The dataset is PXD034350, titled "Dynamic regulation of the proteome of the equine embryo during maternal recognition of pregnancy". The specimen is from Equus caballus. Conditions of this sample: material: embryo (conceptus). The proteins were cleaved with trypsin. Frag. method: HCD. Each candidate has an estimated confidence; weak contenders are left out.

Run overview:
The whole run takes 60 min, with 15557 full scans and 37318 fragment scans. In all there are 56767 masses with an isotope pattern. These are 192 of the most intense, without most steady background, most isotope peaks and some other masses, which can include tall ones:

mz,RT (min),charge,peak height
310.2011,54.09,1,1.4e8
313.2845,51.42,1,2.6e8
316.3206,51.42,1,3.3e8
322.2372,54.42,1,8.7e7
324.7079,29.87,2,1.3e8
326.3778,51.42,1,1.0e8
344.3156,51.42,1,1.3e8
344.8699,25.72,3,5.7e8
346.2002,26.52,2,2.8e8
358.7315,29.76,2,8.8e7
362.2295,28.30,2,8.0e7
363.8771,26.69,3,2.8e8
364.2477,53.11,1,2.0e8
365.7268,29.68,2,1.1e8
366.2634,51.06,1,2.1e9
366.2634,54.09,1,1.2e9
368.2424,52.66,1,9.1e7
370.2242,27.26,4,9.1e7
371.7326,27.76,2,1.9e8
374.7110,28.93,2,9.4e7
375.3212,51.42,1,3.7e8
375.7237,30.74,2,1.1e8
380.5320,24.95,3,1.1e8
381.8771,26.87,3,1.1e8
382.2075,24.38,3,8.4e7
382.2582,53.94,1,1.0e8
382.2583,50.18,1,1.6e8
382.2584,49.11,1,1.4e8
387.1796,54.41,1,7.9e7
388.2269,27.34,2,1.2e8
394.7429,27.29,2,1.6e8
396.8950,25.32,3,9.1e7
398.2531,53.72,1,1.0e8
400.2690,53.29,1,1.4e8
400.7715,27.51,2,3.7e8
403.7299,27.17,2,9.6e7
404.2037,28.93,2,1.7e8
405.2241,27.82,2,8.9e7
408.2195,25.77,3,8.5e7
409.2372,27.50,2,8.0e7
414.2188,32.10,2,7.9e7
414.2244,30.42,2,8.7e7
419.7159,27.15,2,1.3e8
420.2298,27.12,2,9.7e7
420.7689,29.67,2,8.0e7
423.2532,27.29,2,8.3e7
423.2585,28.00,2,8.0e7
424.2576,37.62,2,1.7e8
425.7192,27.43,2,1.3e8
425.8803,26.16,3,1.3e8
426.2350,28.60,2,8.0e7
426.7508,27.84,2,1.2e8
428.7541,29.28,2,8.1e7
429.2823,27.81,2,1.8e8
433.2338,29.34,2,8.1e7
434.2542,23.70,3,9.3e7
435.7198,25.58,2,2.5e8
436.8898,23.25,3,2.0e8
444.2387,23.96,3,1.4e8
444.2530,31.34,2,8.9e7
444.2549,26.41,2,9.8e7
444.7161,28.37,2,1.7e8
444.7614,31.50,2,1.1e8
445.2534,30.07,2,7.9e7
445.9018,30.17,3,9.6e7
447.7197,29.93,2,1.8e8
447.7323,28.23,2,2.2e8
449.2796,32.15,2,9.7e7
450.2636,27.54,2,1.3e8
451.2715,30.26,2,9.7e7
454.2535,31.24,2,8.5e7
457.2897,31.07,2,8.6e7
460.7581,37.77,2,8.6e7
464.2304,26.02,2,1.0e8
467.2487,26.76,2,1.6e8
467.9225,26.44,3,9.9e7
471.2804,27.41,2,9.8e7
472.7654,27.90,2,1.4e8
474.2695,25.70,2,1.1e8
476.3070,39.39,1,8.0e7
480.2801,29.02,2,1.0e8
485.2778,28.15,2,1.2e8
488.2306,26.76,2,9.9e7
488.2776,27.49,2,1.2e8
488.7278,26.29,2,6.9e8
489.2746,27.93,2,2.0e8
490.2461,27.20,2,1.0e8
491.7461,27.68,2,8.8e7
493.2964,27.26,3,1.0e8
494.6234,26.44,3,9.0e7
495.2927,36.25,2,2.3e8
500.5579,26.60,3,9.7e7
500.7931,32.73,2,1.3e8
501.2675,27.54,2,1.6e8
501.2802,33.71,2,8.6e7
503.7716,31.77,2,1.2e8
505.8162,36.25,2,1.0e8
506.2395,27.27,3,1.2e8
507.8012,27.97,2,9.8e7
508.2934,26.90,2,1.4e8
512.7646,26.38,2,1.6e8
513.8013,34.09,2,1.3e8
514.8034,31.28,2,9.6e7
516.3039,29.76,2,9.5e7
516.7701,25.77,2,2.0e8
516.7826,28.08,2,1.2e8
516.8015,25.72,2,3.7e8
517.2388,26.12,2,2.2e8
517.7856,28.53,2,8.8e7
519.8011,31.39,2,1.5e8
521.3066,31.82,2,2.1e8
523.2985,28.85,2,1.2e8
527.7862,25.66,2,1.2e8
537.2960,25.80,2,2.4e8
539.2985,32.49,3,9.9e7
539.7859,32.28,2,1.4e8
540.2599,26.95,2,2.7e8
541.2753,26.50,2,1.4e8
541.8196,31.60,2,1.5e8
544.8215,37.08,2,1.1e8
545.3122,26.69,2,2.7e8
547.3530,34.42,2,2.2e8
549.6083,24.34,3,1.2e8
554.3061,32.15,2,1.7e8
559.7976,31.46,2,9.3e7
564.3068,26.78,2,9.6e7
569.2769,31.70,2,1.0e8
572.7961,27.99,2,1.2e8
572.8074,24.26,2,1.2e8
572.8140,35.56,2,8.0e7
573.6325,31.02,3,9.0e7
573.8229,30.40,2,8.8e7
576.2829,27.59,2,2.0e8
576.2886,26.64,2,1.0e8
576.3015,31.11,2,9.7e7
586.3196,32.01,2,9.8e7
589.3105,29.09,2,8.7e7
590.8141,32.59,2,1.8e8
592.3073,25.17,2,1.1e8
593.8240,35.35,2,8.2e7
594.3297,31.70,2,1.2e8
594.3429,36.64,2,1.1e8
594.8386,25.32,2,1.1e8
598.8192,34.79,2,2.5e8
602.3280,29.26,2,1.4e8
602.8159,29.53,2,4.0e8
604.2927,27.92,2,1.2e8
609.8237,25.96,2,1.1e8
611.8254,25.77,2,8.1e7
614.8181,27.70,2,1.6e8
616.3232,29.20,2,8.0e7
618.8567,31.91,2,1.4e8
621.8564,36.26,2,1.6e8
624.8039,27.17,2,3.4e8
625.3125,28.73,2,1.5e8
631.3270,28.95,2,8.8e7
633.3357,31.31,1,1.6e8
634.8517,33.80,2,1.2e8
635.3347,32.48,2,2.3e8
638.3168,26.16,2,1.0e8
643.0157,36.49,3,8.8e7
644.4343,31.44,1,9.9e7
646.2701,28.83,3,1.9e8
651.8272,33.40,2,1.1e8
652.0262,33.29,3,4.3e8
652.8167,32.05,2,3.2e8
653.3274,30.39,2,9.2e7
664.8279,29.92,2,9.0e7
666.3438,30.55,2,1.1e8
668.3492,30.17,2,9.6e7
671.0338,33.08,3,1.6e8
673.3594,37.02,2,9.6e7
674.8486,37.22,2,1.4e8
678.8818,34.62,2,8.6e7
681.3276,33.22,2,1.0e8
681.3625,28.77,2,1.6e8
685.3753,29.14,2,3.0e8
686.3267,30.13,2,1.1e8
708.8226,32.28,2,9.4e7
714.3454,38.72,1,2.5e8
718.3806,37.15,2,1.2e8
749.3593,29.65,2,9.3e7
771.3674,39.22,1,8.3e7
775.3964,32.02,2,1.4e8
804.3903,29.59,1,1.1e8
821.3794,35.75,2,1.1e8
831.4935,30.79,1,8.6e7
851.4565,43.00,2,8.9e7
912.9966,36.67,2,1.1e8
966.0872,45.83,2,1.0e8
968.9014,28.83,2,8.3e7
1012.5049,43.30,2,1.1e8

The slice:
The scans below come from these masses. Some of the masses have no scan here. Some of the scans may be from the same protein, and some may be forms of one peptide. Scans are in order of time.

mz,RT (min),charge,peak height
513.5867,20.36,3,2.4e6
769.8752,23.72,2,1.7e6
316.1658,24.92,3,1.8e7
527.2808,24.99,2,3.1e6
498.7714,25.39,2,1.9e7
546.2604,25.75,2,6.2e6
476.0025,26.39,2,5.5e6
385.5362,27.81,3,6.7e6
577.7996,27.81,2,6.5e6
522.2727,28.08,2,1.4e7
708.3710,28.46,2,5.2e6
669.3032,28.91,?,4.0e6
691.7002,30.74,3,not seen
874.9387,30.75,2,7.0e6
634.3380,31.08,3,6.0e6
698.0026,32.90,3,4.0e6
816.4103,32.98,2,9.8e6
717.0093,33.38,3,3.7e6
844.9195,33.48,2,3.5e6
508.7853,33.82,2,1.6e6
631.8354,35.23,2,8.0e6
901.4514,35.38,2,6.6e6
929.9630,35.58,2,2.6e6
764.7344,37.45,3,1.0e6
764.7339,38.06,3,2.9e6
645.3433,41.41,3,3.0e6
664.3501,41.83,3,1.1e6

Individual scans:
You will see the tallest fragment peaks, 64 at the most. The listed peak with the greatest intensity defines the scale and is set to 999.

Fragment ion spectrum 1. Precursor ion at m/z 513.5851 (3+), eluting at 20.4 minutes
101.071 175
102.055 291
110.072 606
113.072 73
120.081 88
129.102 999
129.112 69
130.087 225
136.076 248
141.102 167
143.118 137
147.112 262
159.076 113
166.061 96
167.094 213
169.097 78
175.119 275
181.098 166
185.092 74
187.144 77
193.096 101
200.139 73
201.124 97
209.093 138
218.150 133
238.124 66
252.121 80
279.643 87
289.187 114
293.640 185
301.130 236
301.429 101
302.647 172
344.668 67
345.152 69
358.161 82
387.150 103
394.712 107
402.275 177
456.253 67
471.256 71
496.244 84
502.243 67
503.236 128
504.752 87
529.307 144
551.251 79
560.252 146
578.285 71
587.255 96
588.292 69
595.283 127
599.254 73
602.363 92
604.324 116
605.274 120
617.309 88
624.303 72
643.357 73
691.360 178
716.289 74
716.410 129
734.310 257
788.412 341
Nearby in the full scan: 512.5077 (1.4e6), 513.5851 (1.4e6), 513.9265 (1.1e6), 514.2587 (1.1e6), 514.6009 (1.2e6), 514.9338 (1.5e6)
Leading candidate: QPSAHTEPSSDLAAK [firm, 99%]
From: Ribosome-binding protein 1 (RRBP1, F7D6B3)
Peak labels: a(1) 101.071; imm. E 102.055; imm. H 110.072; y(1)-H2O 129.102; y(1)-NH3 130.087; y(1) 147.112; y(2)-H2O 200.139; y(2)-NH3 201.124; b(2)-NH3 209.093; y(2) 218.150; b(5)-H2O 2+ 252.121; y(3) 289.187; b(6)-H2O 2+ 302.647; PSSD internal 387.150; y(8) 2+ 394.712; y(4) 402.275; b(5)-H2O 503.236; y(11) 2+ 578.285; y(6) 604.324; y(7) 691.360; b(7)-NH3 734.310; y(8) 788.412

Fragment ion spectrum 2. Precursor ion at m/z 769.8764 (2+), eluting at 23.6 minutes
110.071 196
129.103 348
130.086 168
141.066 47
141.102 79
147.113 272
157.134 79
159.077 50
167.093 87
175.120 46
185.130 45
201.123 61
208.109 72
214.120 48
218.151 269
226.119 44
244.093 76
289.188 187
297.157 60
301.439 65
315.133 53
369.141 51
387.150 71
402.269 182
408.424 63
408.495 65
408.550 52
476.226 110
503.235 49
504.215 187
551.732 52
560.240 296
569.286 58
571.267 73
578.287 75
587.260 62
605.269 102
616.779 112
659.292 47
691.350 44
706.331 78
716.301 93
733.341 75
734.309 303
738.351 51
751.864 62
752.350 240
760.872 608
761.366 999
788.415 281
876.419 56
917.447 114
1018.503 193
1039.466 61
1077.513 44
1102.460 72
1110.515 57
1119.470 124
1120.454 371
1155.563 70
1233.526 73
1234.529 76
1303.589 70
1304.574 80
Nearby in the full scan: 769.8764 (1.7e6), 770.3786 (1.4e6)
Same neutral mass as scan 1, in a different charge state, but 3 min later. The peaks in common include scan 1's y(1), y(2), y(3), y(4), y(7), y(8) and y(11) 2+.
Leading candidate: QPSAHTEPSSDLAAK [firm, 99%]
From: Ribosome-binding protein 1 (RRBP1, F7D6B3)
Peak labels: imm. H 110.071; y(1)-H2O 129.103; y(1)-NH3 130.086; SA-H2O internal 141.066; y(1) 147.113; LA-CO internal 157.134; SA internal 159.077; LA internal 185.130; y(2)-NH3 201.123; b(2)-H2O 208.109; y(2) 218.151; b(2) 226.119; y(3) 289.188; PSSD internal 387.150; y(4) 402.269; b(5)-H2O 503.235; b(5)-NH3 504.215; b(11)-H2O 2+ 560.240; y(11)-H2O 2+ 569.286; y(11) 2+ 578.287; b(6)-NH3 605.269; b(12)-H2O 2+ 616.779; y(7) 691.350; b(7)-NH3 734.309; p-H2O 2+ 760.872; p-NH3 2+ 761.366; y(8) 788.415; y(9) 917.447; y(10) 1018.503; b(11)-H2O 1119.470; b(11)-NH3 1120.454; y(11) 1155.563; b(12)-NH3 1233.526; b(12)-NH3 M+1 1234.529; b(13)-H2O 1303.589; b(13)-NH3 1304.574

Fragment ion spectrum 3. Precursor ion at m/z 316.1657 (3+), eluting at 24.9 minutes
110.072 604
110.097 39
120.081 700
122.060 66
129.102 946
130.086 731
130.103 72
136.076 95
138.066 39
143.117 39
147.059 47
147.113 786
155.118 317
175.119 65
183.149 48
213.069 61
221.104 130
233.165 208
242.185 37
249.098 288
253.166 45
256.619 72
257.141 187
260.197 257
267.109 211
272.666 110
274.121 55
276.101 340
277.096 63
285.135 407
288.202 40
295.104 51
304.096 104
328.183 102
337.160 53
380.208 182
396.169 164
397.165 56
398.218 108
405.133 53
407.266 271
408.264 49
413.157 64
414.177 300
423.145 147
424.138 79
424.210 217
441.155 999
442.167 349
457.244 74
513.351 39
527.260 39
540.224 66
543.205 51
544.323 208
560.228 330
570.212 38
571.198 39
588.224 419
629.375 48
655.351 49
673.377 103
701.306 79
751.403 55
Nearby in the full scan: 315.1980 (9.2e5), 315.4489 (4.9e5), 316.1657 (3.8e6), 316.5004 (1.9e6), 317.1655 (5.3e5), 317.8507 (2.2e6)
Leading candidate: (carb)-VMEHFIK [fair, 65%]
From: Endoplasmic reticulum chaperone BIP (HSPA5, F6YG82), if the peptide is right
Peak labels: imm. H 110.072; imm. F 120.081; y(1)-H2O 129.102; y(1)-NH3 130.086; y(1) 147.113; y(2)-H2O 242.185; y(2) 260.197; y(4) 2+ 272.666; b(2) 274.121; y(5)-H2O 2+ 328.183; EHF-H2O internal 396.169; HFI internal 398.218; y(3) 407.266; EHF internal 414.177; EHFI internal 527.260; b(4) 540.224; y(4) 544.323; y(5)-H2O 655.351

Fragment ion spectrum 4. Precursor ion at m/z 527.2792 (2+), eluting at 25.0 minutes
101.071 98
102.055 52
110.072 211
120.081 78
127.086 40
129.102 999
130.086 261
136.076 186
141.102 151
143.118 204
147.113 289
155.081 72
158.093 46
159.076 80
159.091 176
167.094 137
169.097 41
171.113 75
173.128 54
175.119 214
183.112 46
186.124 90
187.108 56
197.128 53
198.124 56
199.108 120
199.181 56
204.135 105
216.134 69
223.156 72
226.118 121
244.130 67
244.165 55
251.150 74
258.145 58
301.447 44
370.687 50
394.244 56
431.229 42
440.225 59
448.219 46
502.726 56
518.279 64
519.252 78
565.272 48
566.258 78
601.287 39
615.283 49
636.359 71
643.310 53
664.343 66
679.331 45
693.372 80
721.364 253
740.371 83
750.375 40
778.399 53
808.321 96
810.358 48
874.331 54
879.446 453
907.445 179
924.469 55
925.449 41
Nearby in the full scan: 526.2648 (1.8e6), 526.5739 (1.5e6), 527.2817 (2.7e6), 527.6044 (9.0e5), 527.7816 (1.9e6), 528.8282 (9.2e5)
Leading candidate: HLE(cam)EIVEK [speculative, 20%]; else HLEE(cam)IVEK [speculative, 15%]
From: Ribosome-binding protein 1 (RRBP1, F7D6B3), if the peptide is right
Peak labels (first sequence): imm. E 102.055; imm. H 110.072; y(1)-H2O 129.102; y(1)-NH3 130.086; y(1) 147.113; a(2) 223.156; b(2) 251.150; y(2)-H2O 258.145; p-H2O 2+ 518.279; b(4) 566.258; b(5) 679.331; b(6) 778.399; b(7) 907.445

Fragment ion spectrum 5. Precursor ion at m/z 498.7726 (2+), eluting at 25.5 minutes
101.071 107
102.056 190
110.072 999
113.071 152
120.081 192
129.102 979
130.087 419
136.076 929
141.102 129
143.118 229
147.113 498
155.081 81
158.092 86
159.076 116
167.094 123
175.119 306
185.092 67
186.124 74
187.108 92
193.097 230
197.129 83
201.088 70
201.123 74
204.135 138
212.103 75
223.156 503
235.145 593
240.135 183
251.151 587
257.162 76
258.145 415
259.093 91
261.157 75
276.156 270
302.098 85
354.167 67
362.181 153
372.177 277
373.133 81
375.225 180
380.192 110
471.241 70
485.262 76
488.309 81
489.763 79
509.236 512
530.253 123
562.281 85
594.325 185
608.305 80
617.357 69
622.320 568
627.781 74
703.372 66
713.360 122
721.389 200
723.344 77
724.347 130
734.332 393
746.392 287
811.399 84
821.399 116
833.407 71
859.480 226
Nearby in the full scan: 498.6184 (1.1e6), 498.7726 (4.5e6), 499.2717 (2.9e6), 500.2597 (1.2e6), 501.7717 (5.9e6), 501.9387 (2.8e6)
Leading candidate: HLEEIVEK [firm, 99%]
From: Ribosome-binding protein 1 (RRBP1, F7D6B3)
Peak labels: imm. E 102.056; imm. H 110.072; y(1)-H2O 129.102; y(1)-NH3 130.087; y(1) 147.113; a(2) 223.156; b(2) 251.151; y(2)-H2O 258.145; EE internal 259.093; y(2) 276.156; LEE-H2O internal 354.167; b(3)-H2O 362.181; LEE internal 372.177; y(3) 375.225; b(3) 380.192; LEEI internal 485.262; y(4) 488.309; p-H2O 2+ 489.763; b(4) 509.236; a(5) 594.325; y(5) 617.357; b(5) 622.320; b(6)-H2O 703.372; b(6) 721.389; y(6) 746.392; y(7) 859.480

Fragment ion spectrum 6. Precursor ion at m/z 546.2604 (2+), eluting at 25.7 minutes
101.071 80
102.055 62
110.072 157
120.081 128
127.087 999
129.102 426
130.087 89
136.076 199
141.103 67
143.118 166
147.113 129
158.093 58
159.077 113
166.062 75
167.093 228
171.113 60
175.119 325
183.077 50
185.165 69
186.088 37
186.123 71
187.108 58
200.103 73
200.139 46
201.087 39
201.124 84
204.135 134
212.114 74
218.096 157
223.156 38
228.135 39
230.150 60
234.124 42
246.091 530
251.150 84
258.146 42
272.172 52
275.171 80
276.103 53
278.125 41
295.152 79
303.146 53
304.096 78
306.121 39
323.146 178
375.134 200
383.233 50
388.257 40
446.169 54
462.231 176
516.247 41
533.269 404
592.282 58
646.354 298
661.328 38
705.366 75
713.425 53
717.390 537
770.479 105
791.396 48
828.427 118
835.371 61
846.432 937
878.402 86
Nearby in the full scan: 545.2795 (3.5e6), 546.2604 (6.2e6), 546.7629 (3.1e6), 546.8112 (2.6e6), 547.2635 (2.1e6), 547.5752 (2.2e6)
Leading candidate: (carb)-AMEALASAER [fair, 80%]
From: Ribosome-binding protein 1 (RRBP1, F7D6B3), if the peptide is right
Peak labels: imm. E 102.055; y(1)-NH3 158.093; AS internal 159.077; y(1) 175.119; EA-H2O internal 183.077; EA internal 201.087; a(2) 218.096; b(2) 246.091; b(3) 375.134; b(4) 446.169; y(4) 462.231; y(5)-NH3 516.247; y(5) 533.269; y(6) 646.354; y(7) 717.390; y(8)-H2O 828.427; y(8) 846.432

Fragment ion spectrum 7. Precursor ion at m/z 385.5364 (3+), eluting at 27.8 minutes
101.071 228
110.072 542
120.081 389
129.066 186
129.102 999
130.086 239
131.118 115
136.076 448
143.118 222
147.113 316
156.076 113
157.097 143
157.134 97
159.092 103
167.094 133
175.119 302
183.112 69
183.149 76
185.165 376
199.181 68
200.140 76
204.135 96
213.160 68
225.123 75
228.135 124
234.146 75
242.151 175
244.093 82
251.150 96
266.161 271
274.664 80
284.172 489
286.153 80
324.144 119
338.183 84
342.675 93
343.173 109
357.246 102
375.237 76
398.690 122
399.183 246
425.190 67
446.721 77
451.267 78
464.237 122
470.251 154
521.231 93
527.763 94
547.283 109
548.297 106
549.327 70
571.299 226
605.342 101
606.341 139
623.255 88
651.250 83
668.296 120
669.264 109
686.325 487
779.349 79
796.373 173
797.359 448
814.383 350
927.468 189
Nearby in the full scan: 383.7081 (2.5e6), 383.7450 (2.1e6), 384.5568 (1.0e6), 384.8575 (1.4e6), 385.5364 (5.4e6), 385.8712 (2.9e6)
Leading candidate: AGVIQDTWHK [firm, 99%]
From: Ribosome-binding protein 1 (RRBP1, F7D6B3)
Peak labels: a(2) 101.071; imm. H 110.072; b(2) 129.066; y(1)-H2O 129.102; y(1)-NH3 130.086; y(1) 147.113; GV internal 157.097; imm. W 159.092; VI-CO internal 185.165; a(3) 200.140; VI internal 213.160; b(3) 228.135; IQ internal 242.151; QD internal 244.093; y(2)-H2O 266.161; y(2) 284.172; y(4) 2+ 286.153; WH internal 324.144; y(6)-H2O 2+ 398.690; y(6)-NH3 2+ 399.183; TWH internal 425.190; b(5)-H2O 451.267; y(7) 2+ 464.237; y(3) 470.251; y(4) 571.299; y(5) 686.325; y(6)-H2O 796.373; y(6)-NH3 797.359; y(6) 814.383; y(7) 927.468

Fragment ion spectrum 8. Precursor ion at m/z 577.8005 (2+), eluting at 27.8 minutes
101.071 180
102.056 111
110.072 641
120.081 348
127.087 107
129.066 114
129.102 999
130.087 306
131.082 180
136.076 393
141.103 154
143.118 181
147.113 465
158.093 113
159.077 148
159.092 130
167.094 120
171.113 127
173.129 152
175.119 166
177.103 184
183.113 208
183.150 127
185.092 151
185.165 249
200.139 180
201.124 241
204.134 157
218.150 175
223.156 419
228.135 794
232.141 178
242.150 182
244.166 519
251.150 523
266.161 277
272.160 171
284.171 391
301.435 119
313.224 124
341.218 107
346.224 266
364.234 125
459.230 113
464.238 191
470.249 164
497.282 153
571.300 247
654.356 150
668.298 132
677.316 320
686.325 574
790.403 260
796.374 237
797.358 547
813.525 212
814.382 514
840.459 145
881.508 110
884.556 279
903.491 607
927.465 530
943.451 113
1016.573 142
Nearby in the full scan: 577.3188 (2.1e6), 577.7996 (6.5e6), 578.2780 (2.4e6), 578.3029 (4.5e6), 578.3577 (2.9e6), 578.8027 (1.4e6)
The same neutral mass as scan 7, at another charge and at about the same time. Recurring here: that scan's y(1), y(2), y(3), y(4), y(5), y(6), y(7) and y(7) 2+.
Leading candidate: AGVIQDTWHK [firm, 99%]
From: Ribosome-binding protein 1 (RRBP1, F7D6B3)
Peak labels: a(2) 101.071; imm. H 110.072; b(2) 129.066; y(1)-H2O 129.102; y(1)-NH3 130.087; y(1) 147.113; imm. W 159.092; a(3) 200.139; b(3) 228.135; y(2)-H2O 266.161; y(2) 284.171; a(4) 313.224; b(4) 341.218; y(7) 2+ 464.238; y(3) 470.249; y(4) 571.300; y(5) 686.325; y(6)-H2O 796.374; y(6)-NH3 797.358; y(6) 814.382; y(7) 927.465

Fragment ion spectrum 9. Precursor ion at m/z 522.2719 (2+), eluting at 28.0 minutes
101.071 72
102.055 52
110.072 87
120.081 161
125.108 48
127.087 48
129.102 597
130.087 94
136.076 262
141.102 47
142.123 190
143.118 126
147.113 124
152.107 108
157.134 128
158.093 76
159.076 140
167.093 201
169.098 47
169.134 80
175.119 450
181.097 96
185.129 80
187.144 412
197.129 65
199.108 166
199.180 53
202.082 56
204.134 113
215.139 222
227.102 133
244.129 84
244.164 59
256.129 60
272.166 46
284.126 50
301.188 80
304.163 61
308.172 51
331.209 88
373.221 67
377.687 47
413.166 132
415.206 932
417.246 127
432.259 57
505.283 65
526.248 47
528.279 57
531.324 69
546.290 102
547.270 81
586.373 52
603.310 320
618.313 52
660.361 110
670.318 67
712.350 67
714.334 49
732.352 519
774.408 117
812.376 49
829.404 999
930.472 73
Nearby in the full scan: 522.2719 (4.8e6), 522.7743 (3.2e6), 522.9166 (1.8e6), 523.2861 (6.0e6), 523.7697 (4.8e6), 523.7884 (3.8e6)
Leading candidate: LTPE(cam)EIER [tentative, 40%]; else LTPEE(cam)IER [speculative, 35%]
From: Endoplasmic reticulum chaperone BIP (HSPA5, F6YG82), if the peptide is right
Peak labels (first sequence): imm. E 102.055; y(1)-NH3 158.093; y(1) 175.119; TP-H2O internal 181.097; a(2) 187.144; b(2)-H2O 197.129; TP internal 199.108; b(2) 215.139; PE(cam)-CO internal 256.129; PE(cam) internal 284.126; y(2) 304.163; PE(cam)E internal 413.166; y(6) 2+ 415.206; y(3) 417.246; PE(cam)EI internal 526.248; y(4)-H2O 528.279; y(4) 546.290; y(5) 732.352; y(6)-NH3 812.376; y(6) 829.404

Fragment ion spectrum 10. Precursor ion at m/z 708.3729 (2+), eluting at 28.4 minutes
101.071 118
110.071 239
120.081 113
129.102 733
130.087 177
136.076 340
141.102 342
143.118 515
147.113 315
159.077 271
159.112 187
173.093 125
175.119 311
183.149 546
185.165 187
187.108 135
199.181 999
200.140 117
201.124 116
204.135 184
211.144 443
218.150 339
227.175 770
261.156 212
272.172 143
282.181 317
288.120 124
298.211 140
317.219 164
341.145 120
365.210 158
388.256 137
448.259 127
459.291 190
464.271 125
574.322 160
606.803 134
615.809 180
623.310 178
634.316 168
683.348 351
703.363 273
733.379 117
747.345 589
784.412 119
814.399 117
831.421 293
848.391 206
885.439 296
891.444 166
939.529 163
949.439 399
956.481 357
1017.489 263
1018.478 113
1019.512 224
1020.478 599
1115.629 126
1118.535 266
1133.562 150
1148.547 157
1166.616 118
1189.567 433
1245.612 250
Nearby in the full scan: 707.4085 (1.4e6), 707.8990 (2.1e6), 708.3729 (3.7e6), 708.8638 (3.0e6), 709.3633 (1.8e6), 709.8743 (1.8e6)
Leading candidate: LLATE(cam)QEDAAVAK [good, 90%]
From: Ribosome-binding protein 1 (RRBP1, F7D6B3)
Peak labels: imm. Q 101.071; y(1)-H2O 129.102; y(1)-NH3 130.087; y(1) 147.113; a(2) 199.181; y(2)-H2O 200.140; y(2)-NH3 201.124; y(2) 218.150; b(2) 227.175; b(3) 298.211; y(3) 317.219; y(4) 388.256; y(5) 459.291; y(6) 574.322; y(7) 703.363; y(8)-NH3 814.399; y(8) 831.421; y(9) 1017.489; y(10) 1118.535; y(11) 1189.567

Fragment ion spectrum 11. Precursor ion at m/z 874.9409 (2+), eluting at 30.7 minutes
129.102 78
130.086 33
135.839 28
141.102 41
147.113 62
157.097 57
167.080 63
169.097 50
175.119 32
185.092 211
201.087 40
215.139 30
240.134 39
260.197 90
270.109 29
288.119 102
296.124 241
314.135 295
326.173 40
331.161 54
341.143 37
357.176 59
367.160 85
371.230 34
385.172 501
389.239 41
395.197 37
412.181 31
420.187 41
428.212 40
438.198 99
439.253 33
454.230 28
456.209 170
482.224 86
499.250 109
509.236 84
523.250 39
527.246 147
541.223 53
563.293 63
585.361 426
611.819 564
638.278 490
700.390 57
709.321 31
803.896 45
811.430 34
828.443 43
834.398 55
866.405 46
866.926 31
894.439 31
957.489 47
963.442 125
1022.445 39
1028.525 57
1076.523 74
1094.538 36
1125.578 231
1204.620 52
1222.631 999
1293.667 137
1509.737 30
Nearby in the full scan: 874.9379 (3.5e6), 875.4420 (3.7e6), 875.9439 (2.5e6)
Leading candidate: AAPSEAPPAEQDPVELK [firm, 99%]
From: Ribosome-binding protein 1 (RRBP1, F7D6B3)
Peak labels: y(1)-H2O 129.102; y(1)-NH3 130.086; AP-CO internal 141.102; y(1) 147.113; PS-CO internal 157.097; PS-H2O internal 167.080; AP internal 169.097; PS internal 185.092; EA internal 201.087; b(3) 240.134; y(2) 260.197; SEA-H2O internal 270.109; SEA internal 288.119; PSE-H2O internal 296.124; PSE internal 314.135; PVE internal 326.173; QDP internal 341.143; y(3)-H2O 371.230; APSE internal 385.172; y(3) 389.239; a(5) 428.212; b(5)-H2O 438.198; PVEL internal 439.253; b(5) 456.209; PSEAP internal 482.224; a(6) 499.250; b(6)-H2O 509.236; PPAEQ internal 523.250; b(6) 527.246; PAEQD internal 541.223; y(10) 2+ 563.293; y(5) 585.361; y(11) 2+ 611.819; PPAEQD internal 638.278; y(6) 700.390; y(15) 2+ 803.896; y(7) 828.443; y(8) 957.489; y(9) 1028.525; y(10) 1125.578; y(11)-H2O 1204.620; y(11) 1222.631; y(12) 1293.667; y(14) 1509.737

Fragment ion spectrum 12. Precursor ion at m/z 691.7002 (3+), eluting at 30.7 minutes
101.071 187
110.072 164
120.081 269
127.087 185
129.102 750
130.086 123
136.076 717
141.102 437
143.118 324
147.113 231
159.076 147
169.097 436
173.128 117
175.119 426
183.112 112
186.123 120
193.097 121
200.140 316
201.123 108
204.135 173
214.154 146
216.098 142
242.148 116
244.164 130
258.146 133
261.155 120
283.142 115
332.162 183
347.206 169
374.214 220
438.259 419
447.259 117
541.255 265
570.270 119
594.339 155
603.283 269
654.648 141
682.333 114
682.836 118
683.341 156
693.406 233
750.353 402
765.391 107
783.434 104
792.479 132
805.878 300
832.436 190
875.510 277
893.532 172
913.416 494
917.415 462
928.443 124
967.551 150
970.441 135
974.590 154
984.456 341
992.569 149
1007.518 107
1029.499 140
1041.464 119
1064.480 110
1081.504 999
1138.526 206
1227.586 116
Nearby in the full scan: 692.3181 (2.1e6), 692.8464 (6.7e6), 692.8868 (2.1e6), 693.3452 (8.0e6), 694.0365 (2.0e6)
Leading candidate: KVTH(cam)AVVTVPAYFNDAQR [tentative, 55%]; else K(cam)VTHAVVTVPAYFNDAQR [speculative, 5%]; else (cam)-KVTHAVVTVPAYFNDAQR [speculative, 5%]
From: Endoplasmic reticulum chaperone BIP (HSPA5, F6YG82), if the peptide is right
Peak labels (first sequence): imm. Q 101.071; imm. H 110.072; imm. F 120.081; imm. Y 136.076; PA-CO internal 141.102; PA internal 169.097; VT-CO internal 173.128; y(1) 175.119; VT-H2O internal 183.112; VT internal 201.123; PAY internal 332.162; b(6) 2+ 347.206; y(3) 374.214; b(8)-H2O 2+ 438.259; b(8) 2+ 447.259; y(9) 2+ 541.255; b(5) 594.339; y(5) 603.283; y(12)-NH3 2+ 682.333; y(12)-NH3 2+ M+1 682.836; y(12)-NH3 2+ M+2 683.341; b(6) 693.406; y(6) 750.353; b(7) 792.479; b(8)-H2O 875.510; b(8) 893.532; y(7) 913.416; b(9)-H2O 974.590; y(8) 984.456; y(9)-NH3 1064.480; y(9) 1081.504

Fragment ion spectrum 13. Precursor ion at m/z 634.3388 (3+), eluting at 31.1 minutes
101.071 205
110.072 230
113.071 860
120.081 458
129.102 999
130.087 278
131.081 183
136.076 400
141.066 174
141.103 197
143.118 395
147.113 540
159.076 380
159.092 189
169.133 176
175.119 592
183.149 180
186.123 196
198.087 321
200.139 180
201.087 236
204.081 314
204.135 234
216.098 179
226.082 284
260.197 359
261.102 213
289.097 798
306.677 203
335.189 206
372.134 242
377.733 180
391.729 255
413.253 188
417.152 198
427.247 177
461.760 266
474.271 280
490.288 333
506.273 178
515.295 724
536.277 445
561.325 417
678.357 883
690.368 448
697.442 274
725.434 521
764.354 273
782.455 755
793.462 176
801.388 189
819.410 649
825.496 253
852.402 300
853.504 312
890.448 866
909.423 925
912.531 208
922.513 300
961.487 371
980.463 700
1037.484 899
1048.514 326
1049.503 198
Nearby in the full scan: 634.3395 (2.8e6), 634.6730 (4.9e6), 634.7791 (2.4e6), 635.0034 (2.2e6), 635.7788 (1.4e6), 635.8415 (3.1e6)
Leading candidate: LRSTGPLGASAAEEATELK [firm, 99%]
From: Ribosome-binding protein 1 (RRBP1, F7D6B3)
Peak labels: y(1)-H2O 129.102; y(1)-NH3 130.087; y(1) 147.113; GAS-H2O internal 198.087; GAS internal 216.098; y(2) 260.197; b(6) 2+ 306.677; b(8) 2+ 391.729; b(9) 2+ 427.247; b(10)-H2O 2+ 461.760; y(4) 490.288; b(5) 515.295; y(5) 561.325; y(6) 690.368; b(7) 725.434; b(8) 782.455; y(7) 819.410; y(8) 890.448; b(10)-H2O 922.513; y(9) 961.487; y(10) 1048.514

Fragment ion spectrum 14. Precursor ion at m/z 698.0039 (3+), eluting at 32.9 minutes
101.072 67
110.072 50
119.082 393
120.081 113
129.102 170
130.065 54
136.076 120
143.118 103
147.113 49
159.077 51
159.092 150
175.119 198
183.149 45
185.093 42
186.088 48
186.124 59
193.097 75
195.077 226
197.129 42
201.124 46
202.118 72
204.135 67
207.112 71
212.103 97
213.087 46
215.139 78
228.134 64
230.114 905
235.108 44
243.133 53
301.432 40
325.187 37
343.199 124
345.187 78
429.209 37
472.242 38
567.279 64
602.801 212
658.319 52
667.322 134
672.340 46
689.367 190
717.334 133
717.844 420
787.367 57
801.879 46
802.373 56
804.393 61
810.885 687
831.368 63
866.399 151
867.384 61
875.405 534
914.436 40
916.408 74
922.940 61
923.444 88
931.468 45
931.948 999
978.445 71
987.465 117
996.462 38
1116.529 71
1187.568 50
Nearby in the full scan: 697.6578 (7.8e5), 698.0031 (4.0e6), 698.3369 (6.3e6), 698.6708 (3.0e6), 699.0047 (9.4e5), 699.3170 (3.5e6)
Leading candidate: TQLEWTEASLEDEQTRR [firm, 99%]
From: Ribosome-binding protein 1 (RRBP1, F7D6B3)
Peak labels: imm. Q 101.072; AS internal 159.077; imm. W 159.092; y(1) 175.119; SL internal 201.124; a(2) 202.118; b(2)-H2O 212.103; b(2)-NH3 213.087; LE-CO internal 215.139; b(2) 230.114; LE internal 243.133; b(3)-H2O 325.187; b(3) 343.199; y(5) 2+ 345.187; b(4) 472.242; y(9) 2+ 567.279; y(10) 2+ 602.801; b(5) 658.319; y(11) 2+ 667.322; y(5)-NH3 672.340; y(5) 689.367; y(12) 2+ 717.844; y(6)-NH3 787.367; y(13)-H2O 2+ 801.879; y(13)-NH3 2+ 802.373; y(6) 804.393; y(13) 2+ 810.885; y(14)-H2O 2+ 866.399; y(14) 2+ 875.405; y(7)-NH3 916.408; y(15)-H2O 2+ 922.940; y(15)-H2O 2+ M+1 923.444; y(15) 2+ 931.948; y(16)-NH3 2+ 987.465; y(9)-NH3 1116.529; y(10)-NH3 1187.568

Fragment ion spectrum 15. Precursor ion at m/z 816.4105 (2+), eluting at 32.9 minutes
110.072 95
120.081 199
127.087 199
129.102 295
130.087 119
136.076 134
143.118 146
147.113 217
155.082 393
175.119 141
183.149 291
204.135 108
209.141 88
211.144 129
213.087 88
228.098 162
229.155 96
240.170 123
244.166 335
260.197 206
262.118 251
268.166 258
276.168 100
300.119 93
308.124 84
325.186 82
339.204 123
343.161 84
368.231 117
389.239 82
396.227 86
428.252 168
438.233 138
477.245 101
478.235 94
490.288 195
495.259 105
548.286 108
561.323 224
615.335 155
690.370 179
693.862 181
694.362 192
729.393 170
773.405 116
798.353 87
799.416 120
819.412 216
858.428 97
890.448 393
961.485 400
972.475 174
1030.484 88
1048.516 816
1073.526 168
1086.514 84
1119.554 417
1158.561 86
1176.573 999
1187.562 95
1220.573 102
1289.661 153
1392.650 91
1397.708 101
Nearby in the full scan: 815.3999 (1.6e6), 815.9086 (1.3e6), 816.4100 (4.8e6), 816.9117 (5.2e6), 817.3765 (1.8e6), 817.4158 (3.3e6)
Relative to scan 13, the neutral mass is about 269.19 Da lighter. Recurring here: that scan's y(2), y(4), y(5), y(6), y(7), y(8), y(9) and y(10).
Leading candidate: STGPLGASAAEEATELK [firm, 99%]
From: Ribosome-binding protein 1 (RRBP1, F7D6B3)
Peak labels: GP-CO internal 127.087; y(1)-H2O 129.102; y(1)-NH3 130.087; y(1) 147.113; GP internal 155.082; PL-CO internal 183.149; PL internal 211.144; b(3)-H2O 228.098; y(2) 260.197; GPL internal 268.166; GPLG internal 325.186; PLGA internal 339.204; b(4) 343.161; y(3) 389.239; b(5)-H2O 438.233; y(4) 490.288; b(6)-H2O 495.259; y(5) 561.323; y(6) 690.370; y(14) 2+ 693.862; y(14) 2+ M+1 694.362; y(7) 819.412; y(8) 890.448; y(9) 961.485; y(10) 1048.516; y(11) 1119.554; y(12)-H2O 1158.561; y(12) 1176.573; y(13) 1289.661

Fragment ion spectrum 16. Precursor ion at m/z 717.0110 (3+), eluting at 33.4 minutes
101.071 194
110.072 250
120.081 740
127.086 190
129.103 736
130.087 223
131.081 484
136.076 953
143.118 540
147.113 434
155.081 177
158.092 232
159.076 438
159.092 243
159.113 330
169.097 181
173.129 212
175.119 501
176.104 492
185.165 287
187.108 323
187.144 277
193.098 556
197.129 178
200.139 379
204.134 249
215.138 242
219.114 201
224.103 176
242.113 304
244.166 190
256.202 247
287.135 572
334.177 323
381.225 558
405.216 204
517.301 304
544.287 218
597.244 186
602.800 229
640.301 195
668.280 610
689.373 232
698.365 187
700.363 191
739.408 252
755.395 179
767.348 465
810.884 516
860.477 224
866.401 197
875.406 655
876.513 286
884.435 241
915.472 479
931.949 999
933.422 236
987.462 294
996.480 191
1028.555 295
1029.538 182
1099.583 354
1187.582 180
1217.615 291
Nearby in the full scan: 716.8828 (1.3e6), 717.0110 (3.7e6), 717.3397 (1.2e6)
Compared with scan 14, the neutral mass is about 57.02 Da heavier. Recurring here: that scan's y(1), y(5), y(10) 2+, y(13) 2+, y(14) 2+ and y(15) 2+. Moved by the same mass: scan 14's b(2) to 287.135.
Leading candidate: (cam)-TQLEWTEASLEDEQTRR [fair, 80%]
From: Ribosome-binding protein 1 (RRBP1, F7D6B3), if the peptide is right
Peak labels: imm. Q 101.071; a(1) 131.081; y(1)-NH3 158.092; b(1) 159.076; imm. W 159.092; y(1) 175.119; b(2) 287.135; y(10) 2+ 602.800; y(5) 689.373; y(13) 2+ 810.884; y(14)-H2O 2+ 866.401; y(14) 2+ 875.406; y(15) 2+ 931.949; y(16)-NH3 2+ 987.462

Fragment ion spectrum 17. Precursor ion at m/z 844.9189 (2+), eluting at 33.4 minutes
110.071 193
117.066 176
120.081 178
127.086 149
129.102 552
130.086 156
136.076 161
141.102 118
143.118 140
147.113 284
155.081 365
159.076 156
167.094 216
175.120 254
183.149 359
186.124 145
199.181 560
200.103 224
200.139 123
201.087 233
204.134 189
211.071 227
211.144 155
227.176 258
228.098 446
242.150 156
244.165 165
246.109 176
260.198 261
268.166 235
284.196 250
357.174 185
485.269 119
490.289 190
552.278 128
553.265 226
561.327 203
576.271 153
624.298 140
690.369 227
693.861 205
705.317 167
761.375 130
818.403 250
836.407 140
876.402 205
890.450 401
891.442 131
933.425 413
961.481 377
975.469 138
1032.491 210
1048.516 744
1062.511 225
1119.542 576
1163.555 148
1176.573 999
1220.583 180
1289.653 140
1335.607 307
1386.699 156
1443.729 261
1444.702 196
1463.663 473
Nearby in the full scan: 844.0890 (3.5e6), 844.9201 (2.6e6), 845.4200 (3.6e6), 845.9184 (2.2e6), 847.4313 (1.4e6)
Leading candidate: (cam)-STGPLGASAAEEATELK [speculative, 25%]
From: Ribosome-binding protein 1 (RRBP1, F7D6B3), if the peptide is right
Peak labels: a(1) 117.066; y(1)-H2O 129.102; y(1)-NH3 130.086; y(1) 147.113; b(2)-H2O 228.098; LGA internal 242.150; b(2) 246.109; y(2) 260.198; GPL internal 268.166; y(4) 490.289; b(6)-H2O 552.278; y(5) 561.327; y(6) 690.369; y(14) 2+ 693.861; p-NH3 2+ 836.407; y(8) 890.450; y(9) 961.481; y(10) 1048.516; y(11) 1119.542; y(12) 1176.573; y(13) 1289.653; y(14) 1386.699; y(15) 1443.729

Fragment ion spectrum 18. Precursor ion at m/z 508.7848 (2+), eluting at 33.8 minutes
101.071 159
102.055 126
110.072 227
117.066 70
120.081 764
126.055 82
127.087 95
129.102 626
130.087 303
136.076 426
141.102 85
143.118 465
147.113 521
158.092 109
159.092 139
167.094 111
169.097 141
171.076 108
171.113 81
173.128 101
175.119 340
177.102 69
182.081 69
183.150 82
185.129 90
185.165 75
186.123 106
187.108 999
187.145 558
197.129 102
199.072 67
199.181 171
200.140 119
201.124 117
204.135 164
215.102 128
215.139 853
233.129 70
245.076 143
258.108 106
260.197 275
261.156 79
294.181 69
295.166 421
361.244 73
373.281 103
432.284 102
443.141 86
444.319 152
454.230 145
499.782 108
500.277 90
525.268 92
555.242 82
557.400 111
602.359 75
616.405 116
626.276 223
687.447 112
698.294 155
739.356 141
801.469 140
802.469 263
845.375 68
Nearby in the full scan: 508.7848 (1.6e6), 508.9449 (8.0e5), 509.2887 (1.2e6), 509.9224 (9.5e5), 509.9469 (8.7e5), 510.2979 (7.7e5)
Leading candidate: QSDELALLK [firm, 98%]
From: a variant or close relative of Ribosome-binding protein 1 (RRBP1, F7D6B3)
Peak labels: a(1) 101.071; imm. E 102.055; y(1)-H2O 129.102; y(1)-NH3 130.087; y(1) 147.113; b(2)-NH3 199.072; y(2) 260.197; y(3) 373.281; b(4)-NH3 443.141; y(4) 444.319; p-H2O 2+ 499.782; p-NH3 2+ 500.277; b(5)-H2O 555.242; y(5) 557.400; b(6)-H2O 626.276; b(7)-H2O 739.356; y(7) 801.469

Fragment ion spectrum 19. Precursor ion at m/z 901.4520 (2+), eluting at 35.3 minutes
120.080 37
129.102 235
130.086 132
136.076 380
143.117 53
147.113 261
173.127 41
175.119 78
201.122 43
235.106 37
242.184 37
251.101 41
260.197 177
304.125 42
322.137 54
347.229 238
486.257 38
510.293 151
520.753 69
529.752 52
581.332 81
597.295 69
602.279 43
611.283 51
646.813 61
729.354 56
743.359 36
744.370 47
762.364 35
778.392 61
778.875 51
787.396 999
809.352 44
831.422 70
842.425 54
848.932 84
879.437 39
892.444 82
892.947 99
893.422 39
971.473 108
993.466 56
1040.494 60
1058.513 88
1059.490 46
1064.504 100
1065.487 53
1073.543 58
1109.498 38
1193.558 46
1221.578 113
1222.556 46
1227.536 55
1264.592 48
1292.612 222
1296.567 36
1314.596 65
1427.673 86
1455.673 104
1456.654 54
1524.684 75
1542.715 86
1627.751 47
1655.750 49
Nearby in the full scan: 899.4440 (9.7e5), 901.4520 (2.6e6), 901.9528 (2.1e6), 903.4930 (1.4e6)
Leading candidate: IDTRNELESYAYSLK [firm, 99%]
From: Endoplasmic reticulum chaperone BIP (HSPA5, F6YG82)
Peak labels: y(1)-H2O 129.102; y(1)-NH3 130.086; imm. Y 136.076; y(1) 147.113; a(2) 201.122; YA internal 235.106; y(2)-H2O 242.184; SY internal 251.101; y(2) 260.197; SYA internal 322.137; y(3) 347.229; y(4) 510.293; b(9)-H2O 2+ 520.753; b(9) 2+ 529.752; y(5) 581.332; b(10)-H2O 2+ 602.279; b(10) 2+ 611.283; b(11) 2+ 646.813; b(6) 729.354; y(13)-H2O 2+ 778.392; y(13)-NH3 2+ 778.875; y(13) 2+ 787.396; y(7) 831.422; b(7) 842.425; p-H2O 2+ 892.444; p-NH3 2+ 892.947; b(8) 971.473; b(9)-H2O 1040.494; b(9) 1058.513; y(9) 1073.543; b(10) 1221.578; b(11) 1292.612; a(12) 1427.673; b(12) 1455.673; b(13)-H2O 1524.684; b(13) 1542.715

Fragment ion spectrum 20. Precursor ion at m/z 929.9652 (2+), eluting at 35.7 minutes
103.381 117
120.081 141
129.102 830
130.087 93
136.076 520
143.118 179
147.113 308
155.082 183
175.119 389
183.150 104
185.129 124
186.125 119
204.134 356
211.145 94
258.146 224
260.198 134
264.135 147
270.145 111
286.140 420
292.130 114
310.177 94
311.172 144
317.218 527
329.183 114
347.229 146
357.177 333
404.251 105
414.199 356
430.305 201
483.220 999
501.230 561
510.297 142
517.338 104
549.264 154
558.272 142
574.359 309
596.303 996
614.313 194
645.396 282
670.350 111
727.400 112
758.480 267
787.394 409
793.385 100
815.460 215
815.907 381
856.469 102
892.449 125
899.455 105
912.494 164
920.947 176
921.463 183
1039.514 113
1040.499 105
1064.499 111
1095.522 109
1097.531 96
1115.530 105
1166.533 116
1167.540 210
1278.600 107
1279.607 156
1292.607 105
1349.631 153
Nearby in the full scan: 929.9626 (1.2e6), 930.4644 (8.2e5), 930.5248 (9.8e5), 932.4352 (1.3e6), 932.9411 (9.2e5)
Leading candidate: ID(cam)TRNELESYAYSLK [tentative, 45%]; else (cam)-IDTRNELESYAYSLK [speculative, 25%]
From: Endoplasmic reticulum chaperone BIP (HSPA5, F6YG82), if the peptide is right
Peak labels (first sequence): y(1)-H2O 129.102; y(1)-NH3 130.087; imm. Y 136.076; y(1) 147.113; a(2) 258.146; y(2) 260.198; b(2) 286.140; y(3) 347.229; NEL internal 357.177; y(4) 510.297; b(9)-H2O 2+ 549.264; b(9) 2+ 558.272; y(13) 2+ 787.394; b(7) 899.455; p-H2O 2+ 920.947; p-NH3 2+ 921.463; b(9)-H2O 1097.531; b(9) 1115.530; b(10) 1278.600; b(10) M+1 1279.607; b(11) 1349.631

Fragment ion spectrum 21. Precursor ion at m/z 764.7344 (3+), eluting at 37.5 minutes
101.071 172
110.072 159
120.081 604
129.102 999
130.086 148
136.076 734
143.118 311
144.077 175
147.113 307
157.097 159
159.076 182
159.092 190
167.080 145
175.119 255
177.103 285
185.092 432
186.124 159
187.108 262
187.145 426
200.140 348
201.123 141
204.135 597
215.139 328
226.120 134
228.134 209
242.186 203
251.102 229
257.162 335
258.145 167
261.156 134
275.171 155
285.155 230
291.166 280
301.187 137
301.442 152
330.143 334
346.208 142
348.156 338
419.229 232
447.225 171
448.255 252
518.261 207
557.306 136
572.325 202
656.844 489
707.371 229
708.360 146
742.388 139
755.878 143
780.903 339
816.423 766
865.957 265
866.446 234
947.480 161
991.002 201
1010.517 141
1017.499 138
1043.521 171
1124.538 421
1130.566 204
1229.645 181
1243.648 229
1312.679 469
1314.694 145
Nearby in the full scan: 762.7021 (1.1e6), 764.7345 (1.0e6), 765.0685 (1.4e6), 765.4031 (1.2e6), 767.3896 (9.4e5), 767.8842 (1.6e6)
Leading candidate: none found

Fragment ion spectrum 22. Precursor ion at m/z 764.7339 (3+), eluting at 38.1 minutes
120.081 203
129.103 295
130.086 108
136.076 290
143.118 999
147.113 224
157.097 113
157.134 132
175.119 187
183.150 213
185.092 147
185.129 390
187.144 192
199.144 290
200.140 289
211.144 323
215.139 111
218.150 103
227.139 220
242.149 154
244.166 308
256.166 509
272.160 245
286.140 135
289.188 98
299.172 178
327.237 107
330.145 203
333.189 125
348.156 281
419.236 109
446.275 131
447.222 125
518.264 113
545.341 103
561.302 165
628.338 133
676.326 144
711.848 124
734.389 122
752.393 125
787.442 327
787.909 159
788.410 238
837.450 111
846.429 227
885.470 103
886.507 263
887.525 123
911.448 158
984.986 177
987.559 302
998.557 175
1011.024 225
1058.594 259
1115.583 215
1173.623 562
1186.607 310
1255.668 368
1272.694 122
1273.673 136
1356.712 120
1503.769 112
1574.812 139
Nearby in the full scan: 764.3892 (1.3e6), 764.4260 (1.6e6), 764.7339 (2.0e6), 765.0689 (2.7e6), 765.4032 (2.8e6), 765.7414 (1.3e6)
Leading candidate: (cam)-ITPSYVAFTPEGERLIGDAAK [speculative, 35%]
From: Endoplasmic reticulum chaperone BIP (HSPA5, F6YG82), if the peptide is right
Peak labels: imm. F 120.081; y(1)-H2O 129.103; y(1)-NH3 130.086; imm. Y 136.076; a(1) 143.118; y(1) 147.113; y(2)-H2O 200.140; y(2) 218.150; a(2) 244.166; b(2) 272.160; TPS internal 286.140; y(3) 289.188; PSY-H2O internal 330.145; PSY internal 348.156; PSYV internal 447.222; PSYVA internal 518.264; y(12) 2+ 628.338; y(14) 2+ 752.393; y(15) 2+ 787.909; y(15) 2+ M+1 788.410; y(16) 2+ 837.450; y(19) 2+ 1011.024; y(12) 1255.668; y(13) 1356.712; y(14) 1503.769; y(15) 1574.812

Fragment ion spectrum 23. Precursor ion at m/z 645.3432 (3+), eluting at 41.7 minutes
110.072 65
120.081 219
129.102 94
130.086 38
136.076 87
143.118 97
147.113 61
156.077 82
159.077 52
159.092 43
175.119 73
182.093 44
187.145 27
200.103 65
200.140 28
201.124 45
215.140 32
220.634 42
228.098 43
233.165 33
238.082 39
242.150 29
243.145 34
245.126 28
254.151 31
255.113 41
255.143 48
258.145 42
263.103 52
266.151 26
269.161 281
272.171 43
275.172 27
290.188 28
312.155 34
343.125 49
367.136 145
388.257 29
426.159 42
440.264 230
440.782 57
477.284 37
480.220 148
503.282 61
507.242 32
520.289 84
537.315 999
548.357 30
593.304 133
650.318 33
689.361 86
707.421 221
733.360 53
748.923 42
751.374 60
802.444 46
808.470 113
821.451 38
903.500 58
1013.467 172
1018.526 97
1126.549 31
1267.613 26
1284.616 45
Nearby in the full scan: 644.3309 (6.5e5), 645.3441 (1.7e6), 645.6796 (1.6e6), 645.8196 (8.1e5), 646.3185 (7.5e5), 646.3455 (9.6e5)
Leading candidate: DNHLLGTFDLTGIPPAPR [firm, 99%]
From: Endoplasmic reticulum chaperone BIP (HSPA5, F6YG82)
Peak labels: imm. H 110.072; imm. F 120.081; GT internal 159.077; y(1) 175.119; LT-CO internal 187.145; LT internal 215.140; y(4) 2+ 220.634; y(2)-NH3 255.143; FD internal 263.103; PPA internal 266.151; y(5) 2+ 269.161; y(2) 272.171; b(3) 367.136; y(4) 440.264; b(4) 480.220; b(9) 2+ 507.242; y(5)-NH3 520.289; y(5) 537.315; b(5) 593.304; b(6) 650.318; y(7) 707.421; b(7)-H2O 733.360; b(7) 751.374; y(8) 808.470; b(9) 1013.467; b(10) 1126.549; b(12) 1284.616

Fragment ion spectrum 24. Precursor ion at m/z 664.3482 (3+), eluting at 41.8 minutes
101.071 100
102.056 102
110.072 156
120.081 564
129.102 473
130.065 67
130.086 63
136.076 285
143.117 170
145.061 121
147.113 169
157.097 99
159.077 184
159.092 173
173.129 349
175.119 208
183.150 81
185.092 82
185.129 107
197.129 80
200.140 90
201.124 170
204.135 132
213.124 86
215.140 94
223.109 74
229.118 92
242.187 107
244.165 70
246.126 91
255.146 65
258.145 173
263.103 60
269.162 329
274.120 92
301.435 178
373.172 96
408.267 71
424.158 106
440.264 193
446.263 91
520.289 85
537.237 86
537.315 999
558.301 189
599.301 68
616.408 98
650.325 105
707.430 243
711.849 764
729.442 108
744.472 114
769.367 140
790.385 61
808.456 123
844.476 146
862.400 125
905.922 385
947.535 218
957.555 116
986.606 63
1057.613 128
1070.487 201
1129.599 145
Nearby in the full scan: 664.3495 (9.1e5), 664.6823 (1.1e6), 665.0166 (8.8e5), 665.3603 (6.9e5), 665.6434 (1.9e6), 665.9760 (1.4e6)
Leading candidate: DNH(cam)LLGTFDLTGIPPAPR [tentative, 40%]; else D(cam)NHLLGTFDLTGIPPAPR [speculative, 25%]; else (cam)-DNHLLGTFDLTGIPPAPR [speculative, 10%]
From: Endoplasmic reticulum chaperone BIP (HSPA5, F6YG82), if the peptide is right
Peak labels (first sequence): imm. H 110.072; imm. F 120.081; y(1) 175.119; y(2)-NH3 255.146; y(5) 2+ 269.162; b(3) 424.158; y(4) 440.264; y(5)-NH3 520.289; b(4) 537.237; y(5) 537.315; b(5) 650.325; y(7) 707.430; b(7)-H2O 790.385; y(8) 808.456; b(9) 1070.487

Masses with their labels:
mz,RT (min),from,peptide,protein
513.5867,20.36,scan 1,QPSAHTEPSSDLAAK,RRBP1
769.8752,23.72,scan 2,QPSAHTEPSSDLAAK,RRBP1
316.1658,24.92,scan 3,(carb)-VMEHFIK (uncertain),"HSPA5, if the peptide is right"
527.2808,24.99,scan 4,HLE(cam)EIVEK (only a guess),"RRBP1, if the peptide is right"
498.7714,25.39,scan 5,HLEEIVEK,RRBP1
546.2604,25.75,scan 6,(carb)-AMEALASAER (uncertain),"RRBP1, if the peptide is right"
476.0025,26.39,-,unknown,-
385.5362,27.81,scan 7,AGVIQDTWHK,RRBP1
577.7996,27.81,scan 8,AGVIQDTWHK,RRBP1
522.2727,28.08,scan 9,LTPE(cam)EIER (only a guess),"HSPA5, if the peptide is right"
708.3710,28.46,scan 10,LLATE(cam)QEDAAVAK,RRBP1
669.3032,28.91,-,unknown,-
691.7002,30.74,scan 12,KVTH(cam)AVVTVPAYFNDAQR (uncertain),"HSPA5, if the peptide is right"
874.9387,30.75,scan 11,AAPSEAPPAEQDPVELK,RRBP1
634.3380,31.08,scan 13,LRSTGPLGASAAEEATELK,RRBP1
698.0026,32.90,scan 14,TQLEWTEASLEDEQTRR,RRBP1
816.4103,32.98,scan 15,STGPLGASAAEEATELK,RRBP1
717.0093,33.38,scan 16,(cam)-TQLEWTEASLEDEQTRR (uncertain),"RRBP1, if the peptide is right"
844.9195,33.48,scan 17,(cam)-STGPLGASAAEEATELK (only a guess),"RRBP1, if the peptide is right"
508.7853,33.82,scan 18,QSDELALLK,a variant or close relative of RRBP1
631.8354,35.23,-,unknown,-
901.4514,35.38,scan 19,IDTRNELESYAYSLK,HSPA5
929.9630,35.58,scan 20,ID(cam)TRNELESYAYSLK (only a guess),"HSPA5, if the peptide is right"
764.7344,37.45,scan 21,unknown,-
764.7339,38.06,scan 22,(cam)-ITPSYVAFTPEGERLIGDAAK (only a guess),"HSPA5, if the peptide is right"
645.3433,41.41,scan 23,DNHLLGTFDLTGIPPAPR,HSPA5
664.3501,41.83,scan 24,DNH(cam)LLGTFDLTGIPPAPR (only a guess),"HSPA5, if the peptide is right"

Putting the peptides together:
- Scans 1, 2, 5, 7, 8, 10, 11, 13, 14, 15 and 18: 9 peptides of Ribosome-binding protein 1 (RRBP1, F7D6B3) or of its close relatives. Scans 4, 6, 16 and 17 may belong here too.
- Scans 19 and 23: 2 peptides of Endoplasmic reticulum chaperone BIP (HSPA5, F6YG82). These scans cover residues 475-492 and 559-573 of its 654 residues. Scans 3, 9, 12, 20, 22 and 24 may belong here too.